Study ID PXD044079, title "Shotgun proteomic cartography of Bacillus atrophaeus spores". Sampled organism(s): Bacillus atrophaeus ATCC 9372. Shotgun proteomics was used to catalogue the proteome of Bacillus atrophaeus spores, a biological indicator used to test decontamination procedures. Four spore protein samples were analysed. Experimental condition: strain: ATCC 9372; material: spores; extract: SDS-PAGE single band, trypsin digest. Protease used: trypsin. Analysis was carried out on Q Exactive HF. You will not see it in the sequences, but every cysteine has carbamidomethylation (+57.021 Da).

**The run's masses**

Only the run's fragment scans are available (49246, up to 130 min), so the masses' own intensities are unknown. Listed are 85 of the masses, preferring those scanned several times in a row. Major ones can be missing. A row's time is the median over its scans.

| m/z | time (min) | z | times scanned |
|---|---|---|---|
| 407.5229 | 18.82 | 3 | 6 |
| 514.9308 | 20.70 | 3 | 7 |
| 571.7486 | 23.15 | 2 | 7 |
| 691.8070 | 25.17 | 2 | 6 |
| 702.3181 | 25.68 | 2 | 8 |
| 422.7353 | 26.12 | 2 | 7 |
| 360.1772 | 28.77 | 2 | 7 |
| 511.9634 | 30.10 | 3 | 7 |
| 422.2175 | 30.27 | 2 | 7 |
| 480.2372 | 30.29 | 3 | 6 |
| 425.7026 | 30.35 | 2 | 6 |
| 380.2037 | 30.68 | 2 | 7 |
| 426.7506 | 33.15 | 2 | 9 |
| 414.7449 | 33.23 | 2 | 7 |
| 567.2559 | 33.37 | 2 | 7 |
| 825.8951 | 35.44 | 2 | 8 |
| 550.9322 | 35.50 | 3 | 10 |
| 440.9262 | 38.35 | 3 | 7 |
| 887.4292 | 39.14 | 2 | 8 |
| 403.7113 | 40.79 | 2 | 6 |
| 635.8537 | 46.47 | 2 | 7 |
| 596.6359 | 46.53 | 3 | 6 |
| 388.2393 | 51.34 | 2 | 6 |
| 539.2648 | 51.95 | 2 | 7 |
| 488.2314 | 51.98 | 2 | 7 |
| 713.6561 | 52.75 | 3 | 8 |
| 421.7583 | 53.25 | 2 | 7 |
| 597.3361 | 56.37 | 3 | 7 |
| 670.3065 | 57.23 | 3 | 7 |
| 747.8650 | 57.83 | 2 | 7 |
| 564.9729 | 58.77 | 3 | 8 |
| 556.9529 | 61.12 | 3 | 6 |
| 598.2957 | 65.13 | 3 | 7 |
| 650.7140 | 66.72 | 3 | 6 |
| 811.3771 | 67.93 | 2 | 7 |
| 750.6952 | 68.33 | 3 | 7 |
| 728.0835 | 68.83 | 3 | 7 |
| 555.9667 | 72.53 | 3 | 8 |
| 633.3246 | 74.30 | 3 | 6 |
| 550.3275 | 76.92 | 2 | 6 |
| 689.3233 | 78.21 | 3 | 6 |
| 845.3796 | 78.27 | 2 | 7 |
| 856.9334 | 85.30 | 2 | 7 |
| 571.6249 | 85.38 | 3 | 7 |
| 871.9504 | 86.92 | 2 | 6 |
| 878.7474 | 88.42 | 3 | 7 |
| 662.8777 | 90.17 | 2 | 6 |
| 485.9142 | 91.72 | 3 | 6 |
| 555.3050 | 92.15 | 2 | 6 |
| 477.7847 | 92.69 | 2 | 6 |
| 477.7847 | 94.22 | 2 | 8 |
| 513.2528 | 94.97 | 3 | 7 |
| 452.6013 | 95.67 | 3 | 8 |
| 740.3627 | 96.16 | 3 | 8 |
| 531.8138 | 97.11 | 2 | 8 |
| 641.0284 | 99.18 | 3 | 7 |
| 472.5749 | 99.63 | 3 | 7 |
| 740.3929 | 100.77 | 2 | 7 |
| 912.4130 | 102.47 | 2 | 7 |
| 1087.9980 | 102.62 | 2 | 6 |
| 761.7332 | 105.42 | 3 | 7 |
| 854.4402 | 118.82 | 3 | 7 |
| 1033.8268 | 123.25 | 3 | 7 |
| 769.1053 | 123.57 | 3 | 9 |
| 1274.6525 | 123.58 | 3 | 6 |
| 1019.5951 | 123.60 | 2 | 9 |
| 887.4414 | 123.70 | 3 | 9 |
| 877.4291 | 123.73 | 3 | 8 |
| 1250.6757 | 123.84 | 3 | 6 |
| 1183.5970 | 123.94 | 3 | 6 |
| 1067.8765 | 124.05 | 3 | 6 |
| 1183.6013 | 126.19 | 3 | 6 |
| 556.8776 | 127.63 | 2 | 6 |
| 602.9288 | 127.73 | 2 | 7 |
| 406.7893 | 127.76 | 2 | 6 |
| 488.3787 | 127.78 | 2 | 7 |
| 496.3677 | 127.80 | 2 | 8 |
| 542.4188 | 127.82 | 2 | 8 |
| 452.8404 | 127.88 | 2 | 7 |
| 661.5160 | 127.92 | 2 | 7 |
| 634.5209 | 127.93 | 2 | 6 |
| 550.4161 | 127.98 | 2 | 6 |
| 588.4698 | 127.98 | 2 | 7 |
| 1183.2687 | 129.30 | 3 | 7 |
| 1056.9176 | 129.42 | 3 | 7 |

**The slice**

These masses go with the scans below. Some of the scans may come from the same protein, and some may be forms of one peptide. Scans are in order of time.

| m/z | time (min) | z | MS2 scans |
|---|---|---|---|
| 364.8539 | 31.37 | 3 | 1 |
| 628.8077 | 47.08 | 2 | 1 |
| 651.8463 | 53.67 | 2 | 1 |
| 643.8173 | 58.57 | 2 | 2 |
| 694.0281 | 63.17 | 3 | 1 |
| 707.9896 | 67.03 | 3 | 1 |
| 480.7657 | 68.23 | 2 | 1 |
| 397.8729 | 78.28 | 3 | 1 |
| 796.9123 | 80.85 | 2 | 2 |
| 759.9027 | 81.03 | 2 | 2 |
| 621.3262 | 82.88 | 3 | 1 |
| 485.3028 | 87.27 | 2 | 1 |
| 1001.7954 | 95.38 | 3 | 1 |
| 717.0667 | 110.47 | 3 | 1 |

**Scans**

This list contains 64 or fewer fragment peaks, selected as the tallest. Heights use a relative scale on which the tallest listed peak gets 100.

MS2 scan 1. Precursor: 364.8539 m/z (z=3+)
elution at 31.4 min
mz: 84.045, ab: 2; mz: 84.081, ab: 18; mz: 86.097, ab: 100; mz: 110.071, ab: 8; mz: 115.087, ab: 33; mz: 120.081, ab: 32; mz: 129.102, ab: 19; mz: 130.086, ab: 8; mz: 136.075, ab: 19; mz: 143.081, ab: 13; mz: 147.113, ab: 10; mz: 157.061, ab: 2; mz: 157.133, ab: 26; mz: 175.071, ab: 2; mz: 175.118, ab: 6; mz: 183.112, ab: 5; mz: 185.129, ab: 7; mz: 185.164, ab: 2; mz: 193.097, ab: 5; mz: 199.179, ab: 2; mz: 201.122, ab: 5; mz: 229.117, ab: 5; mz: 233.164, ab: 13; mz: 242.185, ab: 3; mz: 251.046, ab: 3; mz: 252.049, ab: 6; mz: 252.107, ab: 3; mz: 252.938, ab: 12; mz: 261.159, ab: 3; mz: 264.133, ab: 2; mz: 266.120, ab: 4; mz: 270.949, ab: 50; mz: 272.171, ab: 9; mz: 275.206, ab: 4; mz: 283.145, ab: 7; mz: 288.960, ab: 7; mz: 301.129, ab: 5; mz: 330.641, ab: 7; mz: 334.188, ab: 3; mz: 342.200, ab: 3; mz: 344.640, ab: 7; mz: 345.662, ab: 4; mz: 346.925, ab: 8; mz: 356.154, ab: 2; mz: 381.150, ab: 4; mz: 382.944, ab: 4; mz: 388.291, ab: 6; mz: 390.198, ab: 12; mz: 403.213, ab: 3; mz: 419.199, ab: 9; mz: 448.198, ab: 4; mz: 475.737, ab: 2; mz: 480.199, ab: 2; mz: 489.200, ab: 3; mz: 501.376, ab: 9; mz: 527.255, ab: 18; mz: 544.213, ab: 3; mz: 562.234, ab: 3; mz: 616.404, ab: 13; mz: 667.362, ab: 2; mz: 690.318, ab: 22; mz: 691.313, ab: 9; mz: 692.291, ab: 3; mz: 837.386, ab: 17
Candidates: {"AAIFYHNEK": "confident"}
Fragment ions: y1 at 147.113 | y3 at 390.198 | y4 at 527.255 | y4(2+) at 264.133 | y5 at 690.318 | y5(2+) at 345.662 | y6 at 837.386 | y6(2+) at 419.199 | y7(2+) at 475.737 | b2 at 143.081 | y1-H2O at 129.102 | y1-NH3 at 130.086 | a2 at 115.087 | int. AI-CO at 157.133 | int. AI at 185.129 | int. IF-CO at 233.164 | int. HN at 252.107 | int. IF at 261.159 | int. YH at 301.129 | int. HNE at 381.150 | int. FYH at 448.198 | int. YHNE at 544.213 | imm(E-H2O) at 84.045 | imm(K-NH3) at 84.081 | imm(L/I) at 86.097 | imm(H) at 110.071 | imm(F) at 120.081 | imm(Y) at 136.075

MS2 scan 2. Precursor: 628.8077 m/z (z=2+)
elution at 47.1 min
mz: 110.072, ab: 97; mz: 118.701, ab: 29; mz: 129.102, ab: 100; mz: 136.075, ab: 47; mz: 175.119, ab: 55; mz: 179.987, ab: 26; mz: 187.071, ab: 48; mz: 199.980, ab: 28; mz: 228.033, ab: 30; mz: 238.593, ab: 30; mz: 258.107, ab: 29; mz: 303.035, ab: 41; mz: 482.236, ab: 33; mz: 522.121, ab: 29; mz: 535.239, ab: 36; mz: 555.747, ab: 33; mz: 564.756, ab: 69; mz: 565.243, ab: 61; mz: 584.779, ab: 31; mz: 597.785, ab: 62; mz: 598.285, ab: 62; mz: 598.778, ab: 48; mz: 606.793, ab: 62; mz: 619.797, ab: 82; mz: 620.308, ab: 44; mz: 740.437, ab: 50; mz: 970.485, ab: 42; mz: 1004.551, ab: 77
Candidates: {"KDLDAECLHR": "possible"}
Fragment ions: y1 at 175.119 | y9(2+) at 564.756 | y9-H2O(2+) at 555.747 | prec-H2O(2+) at 619.797 | imm(H) at 110.072

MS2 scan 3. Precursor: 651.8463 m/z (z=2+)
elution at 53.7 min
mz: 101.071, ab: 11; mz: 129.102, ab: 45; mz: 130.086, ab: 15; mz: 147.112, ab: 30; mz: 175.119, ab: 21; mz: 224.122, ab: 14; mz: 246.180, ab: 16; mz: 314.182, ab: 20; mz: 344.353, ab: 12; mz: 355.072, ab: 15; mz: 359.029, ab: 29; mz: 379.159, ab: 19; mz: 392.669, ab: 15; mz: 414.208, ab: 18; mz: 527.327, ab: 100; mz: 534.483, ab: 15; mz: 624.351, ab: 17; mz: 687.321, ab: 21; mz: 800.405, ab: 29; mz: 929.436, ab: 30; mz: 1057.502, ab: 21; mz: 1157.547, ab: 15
Candidates: {"RAADCILEQVK": "confident"}
Fragment ions: y1 at 147.112 | y2 at 246.180 | b4 at 414.208 | b6 at 687.321 | b7 at 800.405 | b9 at 1057.502 | y1-H2O at 129.102 | y1-NH3 at 130.086 | imm(Q) at 101.071

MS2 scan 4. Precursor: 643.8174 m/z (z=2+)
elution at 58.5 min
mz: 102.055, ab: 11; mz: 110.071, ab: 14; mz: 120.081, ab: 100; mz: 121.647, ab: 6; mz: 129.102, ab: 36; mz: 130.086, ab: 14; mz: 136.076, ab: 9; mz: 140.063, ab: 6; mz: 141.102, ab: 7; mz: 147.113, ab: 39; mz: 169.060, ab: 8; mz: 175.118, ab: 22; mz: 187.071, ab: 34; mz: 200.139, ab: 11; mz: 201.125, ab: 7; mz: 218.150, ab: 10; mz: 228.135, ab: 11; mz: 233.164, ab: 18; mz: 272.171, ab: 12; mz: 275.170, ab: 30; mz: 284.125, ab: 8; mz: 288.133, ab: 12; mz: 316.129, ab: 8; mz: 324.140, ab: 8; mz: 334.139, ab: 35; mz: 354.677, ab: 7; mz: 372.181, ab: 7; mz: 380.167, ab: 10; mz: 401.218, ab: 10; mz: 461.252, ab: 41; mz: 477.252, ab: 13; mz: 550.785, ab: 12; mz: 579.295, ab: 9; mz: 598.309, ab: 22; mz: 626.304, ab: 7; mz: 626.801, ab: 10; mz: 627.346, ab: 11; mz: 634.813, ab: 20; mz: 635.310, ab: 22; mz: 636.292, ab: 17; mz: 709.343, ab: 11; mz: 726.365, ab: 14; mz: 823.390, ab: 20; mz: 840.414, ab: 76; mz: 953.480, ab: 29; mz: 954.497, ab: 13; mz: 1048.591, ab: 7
Candidates: {"EGFINQHWGAK": "confident"}
Fragment ions: y1 at 147.113 | y2 at 218.150 | y3 at 275.170 | y4 at 461.252 | y5 at 598.309 | y6 at 726.365 | y7 at 840.414 | y8(2+) at 477.252 | y9(2+) at 550.785 | y10(2+) at 579.295 | b2 at 187.071 | b3 at 334.139 | y1-H2O at 129.102 | y1-NH3 at 130.086 | y2-H2O at 200.139 | y2-NH3 at 201.125 | y6-NH3 at 709.343 | y7-NH3 at 823.390 | b2-H2O at 169.060 | b3-H2O at 316.129 | a1 at 102.055 | prec-H2O(2+) at 634.813 | prec-NH3(2+) at 635.310 | int. IN at 228.135 | int. NQH at 380.167 | imm(H) at 110.071 | imm(F) at 120.081

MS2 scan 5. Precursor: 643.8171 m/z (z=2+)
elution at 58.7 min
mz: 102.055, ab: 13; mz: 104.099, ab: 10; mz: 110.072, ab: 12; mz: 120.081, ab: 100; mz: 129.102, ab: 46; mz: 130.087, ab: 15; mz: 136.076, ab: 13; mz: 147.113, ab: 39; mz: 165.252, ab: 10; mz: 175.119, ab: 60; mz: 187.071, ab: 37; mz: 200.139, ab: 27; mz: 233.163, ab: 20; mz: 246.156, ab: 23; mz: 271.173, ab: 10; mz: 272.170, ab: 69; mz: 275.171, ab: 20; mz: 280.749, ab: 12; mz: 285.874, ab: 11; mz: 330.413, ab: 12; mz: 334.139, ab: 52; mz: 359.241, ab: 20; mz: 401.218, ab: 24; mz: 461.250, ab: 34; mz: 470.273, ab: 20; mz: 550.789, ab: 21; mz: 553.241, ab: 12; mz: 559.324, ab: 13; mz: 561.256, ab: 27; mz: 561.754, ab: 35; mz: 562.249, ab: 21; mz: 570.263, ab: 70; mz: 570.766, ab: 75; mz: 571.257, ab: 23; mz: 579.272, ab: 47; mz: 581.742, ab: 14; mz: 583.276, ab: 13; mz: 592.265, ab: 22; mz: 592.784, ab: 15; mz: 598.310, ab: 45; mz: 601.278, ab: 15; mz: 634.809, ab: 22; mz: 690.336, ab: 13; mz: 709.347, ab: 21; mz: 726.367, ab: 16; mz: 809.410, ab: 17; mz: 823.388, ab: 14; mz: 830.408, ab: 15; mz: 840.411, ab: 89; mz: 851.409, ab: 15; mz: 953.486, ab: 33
Same precursor as scan 4 and at about the same time. Shared peaks include that scan's b3, y1, y3, y4, y5, y6, y7 and y9(2+).
Candidates: {"EGFINQHWGAK": "confident"}
Fragment ions: y1 at 147.113 | y3 at 275.171 | y4 at 461.250 | y5 at 598.310 | y6 at 726.367 | y7 at 840.411 | y8 at 953.486 | y9(2+) at 550.789 | b2 at 187.071 | b3 at 334.139 | b10(2+) at 570.766 | y1-H2O at 129.102 | y1-NH3 at 130.087 | y2-H2O at 200.139 | y6-NH3 at 709.347 | y7-NH3 at 823.388 | b10-H2O(2+) at 561.754 | b10-NH3(2+) at 562.249 | a1 at 102.055 | prec-H2O(2+) at 634.809 | imm(H) at 110.072 | imm(F) at 120.081

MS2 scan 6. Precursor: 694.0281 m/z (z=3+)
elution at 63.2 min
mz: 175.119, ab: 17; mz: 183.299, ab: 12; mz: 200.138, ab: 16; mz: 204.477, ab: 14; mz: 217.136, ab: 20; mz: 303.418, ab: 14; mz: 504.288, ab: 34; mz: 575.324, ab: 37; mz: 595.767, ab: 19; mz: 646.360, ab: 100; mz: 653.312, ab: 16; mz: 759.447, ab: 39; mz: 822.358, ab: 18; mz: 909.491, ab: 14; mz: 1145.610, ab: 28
Candidates: {"YSEKANEIGESLIAAGGSKR": "probable"}
Fragment ions: y1 at 175.119 | y5 at 504.288 | y6 at 575.324 | y7 at 646.360 | y8 at 759.447 | y12 at 1145.610 | b7 at 822.358 | b11-H2O(2+) at 595.767 | int. KA at 200.138

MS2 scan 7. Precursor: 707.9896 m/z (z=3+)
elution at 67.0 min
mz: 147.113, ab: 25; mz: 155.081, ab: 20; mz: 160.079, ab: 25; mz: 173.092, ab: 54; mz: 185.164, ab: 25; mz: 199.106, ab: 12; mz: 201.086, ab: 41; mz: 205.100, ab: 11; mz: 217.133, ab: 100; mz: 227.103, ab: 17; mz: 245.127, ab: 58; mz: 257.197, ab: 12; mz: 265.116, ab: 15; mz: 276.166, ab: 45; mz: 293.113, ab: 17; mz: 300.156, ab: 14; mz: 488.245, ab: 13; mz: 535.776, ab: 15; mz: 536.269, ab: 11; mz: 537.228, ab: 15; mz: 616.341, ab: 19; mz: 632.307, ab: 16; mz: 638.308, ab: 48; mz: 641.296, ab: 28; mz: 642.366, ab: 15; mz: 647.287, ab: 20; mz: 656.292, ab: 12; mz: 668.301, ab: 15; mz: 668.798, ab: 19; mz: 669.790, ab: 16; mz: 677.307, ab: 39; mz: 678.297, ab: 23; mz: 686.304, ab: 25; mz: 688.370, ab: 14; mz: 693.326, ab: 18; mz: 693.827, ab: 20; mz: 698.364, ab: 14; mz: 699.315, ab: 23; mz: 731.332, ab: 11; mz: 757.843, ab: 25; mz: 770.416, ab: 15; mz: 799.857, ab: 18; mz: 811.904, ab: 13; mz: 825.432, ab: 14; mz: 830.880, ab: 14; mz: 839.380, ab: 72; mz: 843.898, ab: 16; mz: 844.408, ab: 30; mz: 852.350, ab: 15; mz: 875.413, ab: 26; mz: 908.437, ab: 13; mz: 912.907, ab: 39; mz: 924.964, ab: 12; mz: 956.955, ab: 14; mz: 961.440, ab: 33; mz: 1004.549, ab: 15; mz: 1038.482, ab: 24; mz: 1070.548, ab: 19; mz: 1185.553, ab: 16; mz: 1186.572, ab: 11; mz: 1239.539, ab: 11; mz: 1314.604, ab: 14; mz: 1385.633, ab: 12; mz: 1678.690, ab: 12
Candidates: {"AEPFYEAEDYHQGFYKK": "confident"}
Fragment ions: y1 at 147.113 | y5 at 642.366 | y6 at 770.416 | y8 at 1070.548 | y8(2+) at 535.776 | y9 at 1185.553 | y10 at 1314.604 | y11 at 1385.633 | y11(2+) at 693.326 | y12(2+) at 757.843 | y13(2+) at 839.380 | y14(2+) at 912.907 | y15(2+) at 961.440 | y15(3+) at 641.296 | b2 at 201.086 | y2-H2O at 257.197 | y13-NH3(2+) at 830.880 | a2 at 173.092 | int. EPFY at 537.228 | y11(2+) 13C at 693.827

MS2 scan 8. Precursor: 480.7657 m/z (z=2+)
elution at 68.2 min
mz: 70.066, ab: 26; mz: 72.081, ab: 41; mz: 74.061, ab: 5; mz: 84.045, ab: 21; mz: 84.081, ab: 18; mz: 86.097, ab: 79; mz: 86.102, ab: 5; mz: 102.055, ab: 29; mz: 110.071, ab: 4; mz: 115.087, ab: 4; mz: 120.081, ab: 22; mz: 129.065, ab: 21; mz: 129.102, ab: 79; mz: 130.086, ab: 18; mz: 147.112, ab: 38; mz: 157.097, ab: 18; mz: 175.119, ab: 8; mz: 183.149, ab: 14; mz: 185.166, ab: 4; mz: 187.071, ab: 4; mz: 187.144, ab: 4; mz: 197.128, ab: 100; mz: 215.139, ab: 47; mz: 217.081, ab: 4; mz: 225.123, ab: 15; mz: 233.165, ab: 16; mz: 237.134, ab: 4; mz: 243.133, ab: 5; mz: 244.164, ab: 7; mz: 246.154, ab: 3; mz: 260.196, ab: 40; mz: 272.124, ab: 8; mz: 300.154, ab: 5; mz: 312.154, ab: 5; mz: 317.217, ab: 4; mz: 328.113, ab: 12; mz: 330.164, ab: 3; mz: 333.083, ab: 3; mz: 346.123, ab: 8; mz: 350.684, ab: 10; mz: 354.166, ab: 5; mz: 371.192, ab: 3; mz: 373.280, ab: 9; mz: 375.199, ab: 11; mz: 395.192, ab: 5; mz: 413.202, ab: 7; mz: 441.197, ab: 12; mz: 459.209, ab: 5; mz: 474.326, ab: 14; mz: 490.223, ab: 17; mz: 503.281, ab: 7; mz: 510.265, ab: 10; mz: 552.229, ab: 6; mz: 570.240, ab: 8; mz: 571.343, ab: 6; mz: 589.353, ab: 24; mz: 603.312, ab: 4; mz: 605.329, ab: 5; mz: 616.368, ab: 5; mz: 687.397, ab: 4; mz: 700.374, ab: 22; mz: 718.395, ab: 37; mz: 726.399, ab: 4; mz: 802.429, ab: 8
Candidates: {"EIEDTILK": "confident"}
Fragment ions: y1 at 147.112 | y2 at 260.196 | y3 at 373.280 | y4 at 474.326 | y5 at 589.353 | y6 at 718.395 | b2 at 243.133 | y1-H2O at 129.102 | y1-NH3 at 130.086 | y5-H2O at 571.343 | b2-H2O at 225.123 | b3-H2O at 354.166 | b5-H2O at 570.240 | a1 at 102.055 | a2 at 215.139 | int. DTI-H2O at 312.154 | int. EDT-H2O at 328.113 | int. DTI at 330.164 | int. EDT at 346.123 | int. IEDT at 459.209 | imm(T) at 74.061 | imm(E-H2O) at 84.045 | imm(K-NH3) at 84.081 | imm(L/I) at 86.097
Likely also present: GVDALADAVK, charge 2, m/z 479.76; its peaks: b2 at 157.097 | b3 at 272.124 | y3 at 317.217 | y5 at 503.281 | y6 at 616.368 | y7 at 687.397 | y8 at 802.429

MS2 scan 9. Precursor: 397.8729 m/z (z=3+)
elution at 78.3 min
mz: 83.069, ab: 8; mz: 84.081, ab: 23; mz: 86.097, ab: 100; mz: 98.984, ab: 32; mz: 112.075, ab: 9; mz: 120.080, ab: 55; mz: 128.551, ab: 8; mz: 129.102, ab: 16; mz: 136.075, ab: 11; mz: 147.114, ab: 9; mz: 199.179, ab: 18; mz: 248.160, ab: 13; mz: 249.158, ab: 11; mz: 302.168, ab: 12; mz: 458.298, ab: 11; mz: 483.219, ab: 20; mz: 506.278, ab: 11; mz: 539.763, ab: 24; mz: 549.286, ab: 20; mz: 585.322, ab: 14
Candidates: unidentified

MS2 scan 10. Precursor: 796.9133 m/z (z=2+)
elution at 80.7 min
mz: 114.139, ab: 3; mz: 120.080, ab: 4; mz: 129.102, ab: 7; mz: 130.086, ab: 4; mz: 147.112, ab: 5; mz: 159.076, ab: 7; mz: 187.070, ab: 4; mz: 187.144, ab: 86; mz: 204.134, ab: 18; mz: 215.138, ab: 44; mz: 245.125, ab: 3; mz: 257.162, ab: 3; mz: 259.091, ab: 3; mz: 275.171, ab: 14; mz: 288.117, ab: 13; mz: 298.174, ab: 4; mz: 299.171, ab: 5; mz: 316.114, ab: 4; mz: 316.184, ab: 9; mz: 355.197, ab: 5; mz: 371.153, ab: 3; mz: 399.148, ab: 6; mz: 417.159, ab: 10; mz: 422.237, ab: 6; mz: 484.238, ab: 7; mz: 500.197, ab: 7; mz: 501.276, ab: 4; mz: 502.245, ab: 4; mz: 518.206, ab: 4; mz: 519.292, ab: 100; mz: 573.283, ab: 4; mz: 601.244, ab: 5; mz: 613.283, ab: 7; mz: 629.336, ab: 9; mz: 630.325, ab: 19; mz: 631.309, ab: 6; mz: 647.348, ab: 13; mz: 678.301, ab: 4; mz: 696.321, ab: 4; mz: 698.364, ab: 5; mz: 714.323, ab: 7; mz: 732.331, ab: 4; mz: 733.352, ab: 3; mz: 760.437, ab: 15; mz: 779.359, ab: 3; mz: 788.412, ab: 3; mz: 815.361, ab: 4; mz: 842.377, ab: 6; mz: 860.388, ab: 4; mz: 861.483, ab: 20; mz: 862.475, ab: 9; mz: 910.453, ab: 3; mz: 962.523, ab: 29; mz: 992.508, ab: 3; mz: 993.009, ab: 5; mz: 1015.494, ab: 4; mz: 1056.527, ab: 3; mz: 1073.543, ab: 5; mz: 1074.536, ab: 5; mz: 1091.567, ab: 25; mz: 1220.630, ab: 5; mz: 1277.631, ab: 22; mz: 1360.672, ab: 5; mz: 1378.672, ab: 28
Candidates: {"TITGEETTLQPFAGK": "confident"}
Fragment ions: y1 at 147.112 | y2 at 204.134 | y3 at 275.171 | y4 at 422.237 | y5 at 519.292 | y6 at 647.348 | y7 at 760.437 | y8 at 861.483 | y9 at 962.523 | y10 at 1091.567 | y11 at 1220.630 | y12 at 1277.631 | y13 at 1378.672 | b2 at 215.138 | b3 at 316.184 | b5 at 502.245 | b7 at 732.331 | b10 at 1074.536 | y1-H2O at 129.102 | y1-NH3 at 130.086 | y3-H2O at 257.162 | y6-NH3 at 630.325 | y10-H2O at 1073.543 | y13-H2O at 1360.672 | b3-H2O at 298.174 | b4-H2O at 355.197 | b5-H2O at 484.238 | b6-H2O at 613.283 | b7-H2O at 714.323 | b10-H2O at 1056.527 | a2 at 187.144 | int. TG at 159.076 | int. GE at 187.070 | int. PF at 245.125 | int. EE at 259.091 | int. TGE at 288.117 | int. GEE at 316.114 | int. TGEE at 417.159 | imm(F) at 120.080

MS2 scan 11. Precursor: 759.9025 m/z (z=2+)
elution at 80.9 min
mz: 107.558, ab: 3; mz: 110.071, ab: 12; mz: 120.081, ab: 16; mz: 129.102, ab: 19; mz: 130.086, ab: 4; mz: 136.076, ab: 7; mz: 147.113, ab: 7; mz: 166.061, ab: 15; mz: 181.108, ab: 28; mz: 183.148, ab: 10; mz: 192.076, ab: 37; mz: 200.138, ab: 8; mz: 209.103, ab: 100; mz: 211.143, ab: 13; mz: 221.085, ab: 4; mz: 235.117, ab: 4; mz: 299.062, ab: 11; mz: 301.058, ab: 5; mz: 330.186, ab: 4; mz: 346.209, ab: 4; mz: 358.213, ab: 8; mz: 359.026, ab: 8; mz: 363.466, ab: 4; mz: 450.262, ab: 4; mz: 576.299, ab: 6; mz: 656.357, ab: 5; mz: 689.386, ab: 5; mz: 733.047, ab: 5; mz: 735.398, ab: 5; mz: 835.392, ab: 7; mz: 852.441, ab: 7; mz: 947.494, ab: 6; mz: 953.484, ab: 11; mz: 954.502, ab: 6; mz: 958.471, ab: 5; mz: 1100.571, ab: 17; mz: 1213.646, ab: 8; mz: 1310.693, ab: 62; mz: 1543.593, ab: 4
Candidates: {"AHPLFTYLTEQAK": "confident"}
Fragment ions: y1 at 147.113 | y3 at 346.209 | y5 at 576.299 | y6 at 689.386 | y7 at 852.441 | y8 at 953.484 | y9 at 1100.571 | y10 at 1213.646 | y11 at 1310.693 | b2 at 209.103 | y1-H2O at 129.102 | y1-NH3 at 130.086 | y2-H2O at 200.138 | a2 at 181.108 | int. PL-CO at 183.148 | int. PL at 211.143 | int. HP at 235.117 | int. PLF at 358.213 | imm(H) at 110.071 | imm(F) at 120.081 | imm(Y) at 136.076

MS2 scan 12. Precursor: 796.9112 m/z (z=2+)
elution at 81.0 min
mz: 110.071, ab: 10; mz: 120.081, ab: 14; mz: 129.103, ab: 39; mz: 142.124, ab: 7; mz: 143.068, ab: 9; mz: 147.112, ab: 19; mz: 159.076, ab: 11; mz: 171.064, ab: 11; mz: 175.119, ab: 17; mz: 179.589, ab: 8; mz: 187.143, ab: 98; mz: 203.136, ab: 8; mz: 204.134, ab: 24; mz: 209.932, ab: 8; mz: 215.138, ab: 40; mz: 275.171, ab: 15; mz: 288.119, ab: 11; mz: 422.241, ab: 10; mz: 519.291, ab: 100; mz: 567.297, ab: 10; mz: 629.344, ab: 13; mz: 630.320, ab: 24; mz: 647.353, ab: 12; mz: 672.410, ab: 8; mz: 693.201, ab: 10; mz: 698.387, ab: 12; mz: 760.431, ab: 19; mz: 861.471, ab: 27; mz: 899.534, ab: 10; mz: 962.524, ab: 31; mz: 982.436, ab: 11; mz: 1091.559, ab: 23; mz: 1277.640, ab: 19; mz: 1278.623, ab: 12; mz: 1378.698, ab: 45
Same precursor as scan 10 and at about the same time. The peaks in common include scan 10's y5, y6, y7, y8, y9, y10, y12 and y13.
Candidates: {"TITGEETTLQPFAGK": "confident"}
Fragment ions: y1 at 147.112 | y2 at 204.134 | y3 at 275.171 | y4 at 422.241 | y5 at 519.291 | y6 at 647.353 | y7 at 760.431 | y8 at 861.471 | y9 at 962.524 | y10 at 1091.559 | y12 at 1277.640 | y13 at 1378.698 | b2 at 215.138 | y1-H2O at 129.103 | y6-NH3 at 630.320 | a2 at 187.143 | int. TG at 159.076 | int. TGE at 288.119 | imm(F) at 120.081

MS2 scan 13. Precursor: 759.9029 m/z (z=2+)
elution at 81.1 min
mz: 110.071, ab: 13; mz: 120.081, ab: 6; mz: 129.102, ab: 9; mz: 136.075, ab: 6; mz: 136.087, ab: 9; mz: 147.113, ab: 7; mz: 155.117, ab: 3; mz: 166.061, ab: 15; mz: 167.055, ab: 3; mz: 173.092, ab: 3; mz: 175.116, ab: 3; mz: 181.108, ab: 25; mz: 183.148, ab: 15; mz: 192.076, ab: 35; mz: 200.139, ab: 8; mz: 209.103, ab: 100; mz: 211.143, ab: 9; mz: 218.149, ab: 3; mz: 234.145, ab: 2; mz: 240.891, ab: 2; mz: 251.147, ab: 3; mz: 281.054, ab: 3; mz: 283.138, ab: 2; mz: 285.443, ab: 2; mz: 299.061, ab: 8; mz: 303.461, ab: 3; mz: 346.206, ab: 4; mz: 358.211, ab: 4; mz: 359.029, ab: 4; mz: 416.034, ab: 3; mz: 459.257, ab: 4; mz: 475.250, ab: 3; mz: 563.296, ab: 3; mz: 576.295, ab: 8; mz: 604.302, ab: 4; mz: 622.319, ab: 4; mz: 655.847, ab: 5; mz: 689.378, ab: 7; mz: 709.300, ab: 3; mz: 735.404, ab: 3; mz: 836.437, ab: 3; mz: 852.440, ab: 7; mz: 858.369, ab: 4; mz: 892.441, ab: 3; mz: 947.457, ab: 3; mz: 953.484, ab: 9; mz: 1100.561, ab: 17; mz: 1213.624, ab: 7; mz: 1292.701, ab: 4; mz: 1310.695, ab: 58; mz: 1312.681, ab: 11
The same precursor as scan 11 and at about the same time. Recurring here: that scan's y3, y5, y6, y7, y8, y9, y10 and y11.
Candidates: {"AHPLFTYLTEQAK": "confident"}
Fragment ions: y1 at 147.113 | y2 at 218.149 | y3 at 346.206 | y4 at 475.250 | y5 at 576.295 | y6 at 689.378 | y7 at 852.440 | y8 at 953.484 | y9 at 1100.561 | y10 at 1213.624 | y11 at 1310.695 | y11(2+) at 655.847 | b2 at 209.103 | y1-H2O at 129.102 | y2-H2O at 200.139 | y11-H2O at 1292.701 | a2 at 181.108 | int. PL-CO at 183.148 | int. PL at 211.143 | int. PLF at 358.211 | int. PLFT at 459.257 | int. PLFTY at 622.319 | int. PLFTYL at 735.404 | imm(H) at 110.071 | imm(F) at 120.081 | imm(Y) at 136.075

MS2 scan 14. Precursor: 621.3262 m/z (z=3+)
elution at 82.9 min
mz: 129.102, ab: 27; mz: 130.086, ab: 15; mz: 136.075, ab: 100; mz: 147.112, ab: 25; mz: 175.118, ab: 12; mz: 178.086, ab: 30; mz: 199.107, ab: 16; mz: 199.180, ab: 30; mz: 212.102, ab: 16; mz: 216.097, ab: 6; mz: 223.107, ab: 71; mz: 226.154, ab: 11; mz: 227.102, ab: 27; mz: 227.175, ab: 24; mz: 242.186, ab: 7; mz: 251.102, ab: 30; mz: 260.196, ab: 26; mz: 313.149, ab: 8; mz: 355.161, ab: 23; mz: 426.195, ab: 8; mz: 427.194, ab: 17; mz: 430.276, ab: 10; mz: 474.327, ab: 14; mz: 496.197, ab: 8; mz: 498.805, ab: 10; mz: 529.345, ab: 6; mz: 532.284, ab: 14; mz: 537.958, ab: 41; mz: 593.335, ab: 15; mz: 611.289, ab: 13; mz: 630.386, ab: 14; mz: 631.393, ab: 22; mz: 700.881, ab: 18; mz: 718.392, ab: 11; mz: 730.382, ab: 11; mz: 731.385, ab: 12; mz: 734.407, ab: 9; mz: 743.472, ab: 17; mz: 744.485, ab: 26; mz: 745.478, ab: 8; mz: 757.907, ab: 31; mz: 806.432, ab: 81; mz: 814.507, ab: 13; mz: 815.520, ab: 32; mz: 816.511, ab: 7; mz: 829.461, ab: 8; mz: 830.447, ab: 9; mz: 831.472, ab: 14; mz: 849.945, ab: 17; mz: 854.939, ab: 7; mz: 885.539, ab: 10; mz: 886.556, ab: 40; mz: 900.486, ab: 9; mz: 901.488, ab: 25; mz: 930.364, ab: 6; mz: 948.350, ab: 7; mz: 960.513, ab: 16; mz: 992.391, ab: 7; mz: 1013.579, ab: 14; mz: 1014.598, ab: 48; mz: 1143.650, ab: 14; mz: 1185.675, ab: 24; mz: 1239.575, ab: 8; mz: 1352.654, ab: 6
Compared with scan 8, the neutral mass is about 901.44 Da heavier. Shared peaks include scan 8's y1, y2, y4 and y6.
Candidates: {"YSPNTNPKEIEDTILK": "confident"}
Fragment ions: y1 at 147.112 | y2 at 260.196 | y4 at 474.327 | y6 at 718.392 | y7 at 831.472 | y8 at 960.513 | y10 at 1185.675 | y10(2+) at 593.335 | y12(2+) at 700.881 | y13(2+) at 757.907 | y14(2+) at 806.432 | y14(3+) at 537.958 | y15(2+) at 849.945 | b2 at 251.102 | y1-H2O at 129.102 | y1-NH3 at 130.086 | y2-H2O at 242.186 | a2 at 223.107 | int. IL-CO at 199.180 | int. PN at 212.102 | int. NT at 216.097 | int. PK at 226.154 | int. IL at 227.175 | int. PNT at 313.149 | int. PNTN at 427.194 | imm(Y) at 136.075

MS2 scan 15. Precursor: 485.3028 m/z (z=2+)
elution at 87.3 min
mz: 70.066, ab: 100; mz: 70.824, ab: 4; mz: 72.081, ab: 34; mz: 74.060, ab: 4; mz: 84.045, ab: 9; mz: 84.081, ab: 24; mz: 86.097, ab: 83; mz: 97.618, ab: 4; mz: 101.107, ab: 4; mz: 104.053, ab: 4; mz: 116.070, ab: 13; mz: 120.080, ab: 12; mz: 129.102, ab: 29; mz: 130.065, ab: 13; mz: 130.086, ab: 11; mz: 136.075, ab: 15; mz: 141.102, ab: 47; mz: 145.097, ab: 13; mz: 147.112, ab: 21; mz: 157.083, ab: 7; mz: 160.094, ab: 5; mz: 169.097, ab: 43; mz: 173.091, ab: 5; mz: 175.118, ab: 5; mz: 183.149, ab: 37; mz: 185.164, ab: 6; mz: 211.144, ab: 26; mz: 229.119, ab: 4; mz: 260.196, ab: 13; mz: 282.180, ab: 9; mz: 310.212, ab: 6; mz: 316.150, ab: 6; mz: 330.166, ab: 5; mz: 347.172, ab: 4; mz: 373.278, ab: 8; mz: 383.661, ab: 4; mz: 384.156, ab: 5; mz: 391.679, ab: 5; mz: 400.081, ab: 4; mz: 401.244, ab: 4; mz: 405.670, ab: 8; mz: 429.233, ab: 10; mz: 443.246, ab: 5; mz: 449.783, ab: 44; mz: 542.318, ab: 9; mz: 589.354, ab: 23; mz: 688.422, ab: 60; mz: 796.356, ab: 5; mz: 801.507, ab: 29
Candidates: {"APIVTDILK": "confident"}
Fragment ions: y1 at 147.112 | y2 at 260.196 | y3 at 373.278 | y5 at 589.354 | y6 at 688.422 | y7 at 801.507 | y8(2+) at 449.783 | b2 at 169.097 | b3 at 282.180 | y1-H2O at 129.102 | y1-NH3 at 130.086 | a2 at 141.102 | int. PI-CO at 183.149 | int. PI at 211.144 | int. DI at 229.119 | int. PIV at 310.212 | int. VTD at 316.150 | int. TDI at 330.166 | int. IVTD at 429.233 | int. TDIL at 443.246 | imm(P) at 70.066 | imm(V) at 72.081 | imm(T) at 74.060 | imm(K-NH3) at 84.081 | imm(L/I) at 86.097 | imm(K) at 101.107

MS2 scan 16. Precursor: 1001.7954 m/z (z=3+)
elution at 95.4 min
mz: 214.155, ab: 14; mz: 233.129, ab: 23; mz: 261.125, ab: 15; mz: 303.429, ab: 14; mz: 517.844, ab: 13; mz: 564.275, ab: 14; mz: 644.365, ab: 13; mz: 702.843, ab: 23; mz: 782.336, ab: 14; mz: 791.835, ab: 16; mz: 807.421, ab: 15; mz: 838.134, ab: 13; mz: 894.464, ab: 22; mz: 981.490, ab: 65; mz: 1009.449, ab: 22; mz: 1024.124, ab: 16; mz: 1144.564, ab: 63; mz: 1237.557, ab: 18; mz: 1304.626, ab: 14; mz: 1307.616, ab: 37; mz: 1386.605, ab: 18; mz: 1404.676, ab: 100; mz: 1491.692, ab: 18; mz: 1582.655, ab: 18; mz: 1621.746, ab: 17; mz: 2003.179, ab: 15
Candidates: {"QIGQFNHNSPMEESPYYSSYQEIVR": "probable"}
Fragment ions: y5 at 644.365 | y6 at 807.421 | y7 at 894.464 | y8 at 981.490 | y9 at 1144.564 | y10 at 1307.616 | y11 at 1404.676 | y11(2+) at 702.843 | y12 at 1491.692 | y9-NH3(2+) at 564.275 | b9-NH3 at 1009.449 | b11-NH3 at 1237.557 | b14-NH3 at 1582.655 | b14-NH3(2+) at 791.835 | a2 at 214.155

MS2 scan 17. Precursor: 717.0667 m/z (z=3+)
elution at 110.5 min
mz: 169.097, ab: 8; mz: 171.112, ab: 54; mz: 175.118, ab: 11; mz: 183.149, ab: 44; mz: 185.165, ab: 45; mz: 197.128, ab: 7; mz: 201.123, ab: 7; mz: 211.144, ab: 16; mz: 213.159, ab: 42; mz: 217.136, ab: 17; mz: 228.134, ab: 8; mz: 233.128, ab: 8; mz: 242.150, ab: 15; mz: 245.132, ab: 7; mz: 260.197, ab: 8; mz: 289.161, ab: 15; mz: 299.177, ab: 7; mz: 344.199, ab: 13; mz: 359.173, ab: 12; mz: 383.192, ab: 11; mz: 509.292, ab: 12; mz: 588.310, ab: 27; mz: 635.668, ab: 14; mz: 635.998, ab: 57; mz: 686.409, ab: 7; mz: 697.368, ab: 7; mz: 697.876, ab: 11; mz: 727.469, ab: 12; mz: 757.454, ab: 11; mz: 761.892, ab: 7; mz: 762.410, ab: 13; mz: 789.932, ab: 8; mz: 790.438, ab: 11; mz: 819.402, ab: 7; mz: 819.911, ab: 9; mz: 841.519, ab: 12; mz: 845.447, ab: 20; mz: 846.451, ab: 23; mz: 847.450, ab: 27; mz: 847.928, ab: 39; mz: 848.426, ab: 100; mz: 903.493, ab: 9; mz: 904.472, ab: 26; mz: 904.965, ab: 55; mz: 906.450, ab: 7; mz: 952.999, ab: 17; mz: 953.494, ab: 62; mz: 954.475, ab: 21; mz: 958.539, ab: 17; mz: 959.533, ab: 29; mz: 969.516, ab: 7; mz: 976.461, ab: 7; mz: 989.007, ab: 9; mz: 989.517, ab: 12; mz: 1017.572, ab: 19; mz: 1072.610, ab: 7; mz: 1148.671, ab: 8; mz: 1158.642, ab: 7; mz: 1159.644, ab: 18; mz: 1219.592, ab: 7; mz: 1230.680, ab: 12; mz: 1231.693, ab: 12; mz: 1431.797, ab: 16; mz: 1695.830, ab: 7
Candidates: {"VLMINFPGEGHINPSLGIIK": "probable"}
Fragment ions: y2 at 260.197 | y7 at 727.469 | y8 at 841.519 | y11 at 1148.671 | y14 at 1431.797 | y15(2+) at 789.932 | y17(2+) at 903.493 | b2 at 213.159 | b3 at 344.199 | a2 at 185.165 | y15(2+) 13C at 790.438
Likely also present: GLAPLGDEYASILKEGLENR, charge 3, m/z 715.71; its peaks: b2 at 171.112 | y1 at 175.118 | b3 at 242.150 | y2 at 289.161 | y5 at 588.310 | y7 at 845.447 | y10 at 1158.642

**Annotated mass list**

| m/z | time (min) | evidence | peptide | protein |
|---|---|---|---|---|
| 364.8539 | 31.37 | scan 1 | AAIFYHNEK | msrA |
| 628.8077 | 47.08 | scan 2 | KDLDAECLHR (only a guess) | - |
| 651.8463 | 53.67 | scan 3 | RAADCILEQVK | Glycosyltransferase (A0ABM5LXI7) |
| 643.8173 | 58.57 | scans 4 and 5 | EGFINQHWGAK | msrA |
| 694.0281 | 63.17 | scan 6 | YSEKANEIGESLIAAGGSKR | Glycosyltransferase (A0ABM5LXI7) |
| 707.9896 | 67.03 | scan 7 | AEPFYEAEDYHQGFYKK | msrA |
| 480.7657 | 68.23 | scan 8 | EIEDTILK | Glutathione peroxidase (A0ABM5LXW4) |
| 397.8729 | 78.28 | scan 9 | unassigned | - |
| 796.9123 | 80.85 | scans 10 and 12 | TITGEETTLQPFAGK | Glutathione peroxidase (A0ABM5LXW4) |
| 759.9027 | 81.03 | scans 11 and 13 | AHPLFTYLTEQAK | Glutathione peroxidase (A0ABM5LXW4) |
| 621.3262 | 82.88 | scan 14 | YSPNTNPKEIEDTILK | Glutathione peroxidase (A0ABM5LXW4) |
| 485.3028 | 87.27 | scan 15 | APIVTDILK | msrA |
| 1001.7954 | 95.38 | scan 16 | QIGQFNHNSPMEESPYYSSYQEIVR | Glycosyltransferase (A0ABM5LXI7) |
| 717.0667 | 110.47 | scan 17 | VLMINFPGEGHINPSLGIIK | Glycosyltransferase (A0ABM5LXI7) |

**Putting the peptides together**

- Scans 1, 4, 5, 7 and 15: 4 peptides of Peptide methionine sulfoxide reductase MsrA (msrA, A0ABM5LXQ4). These scans cover residues 99-107, 127-152 and 167-177 of its 177 residues.
- Scans 3, 6, 16 and 17: 4 peptides of Glycosyltransferase (BATR1942_08380, A0ABM5LXI7). These scans cover residues 4-23, 140-164 and 368-397 of its 405 residues.
- Scans 8, 10, 11, 12, 13 and 14: 4 peptides of Glutathione peroxidase (BATR1942_08800, A0ABM5LXW4). These scans cover residues 10-24, 102-114 and 141-156 of its 160 residues.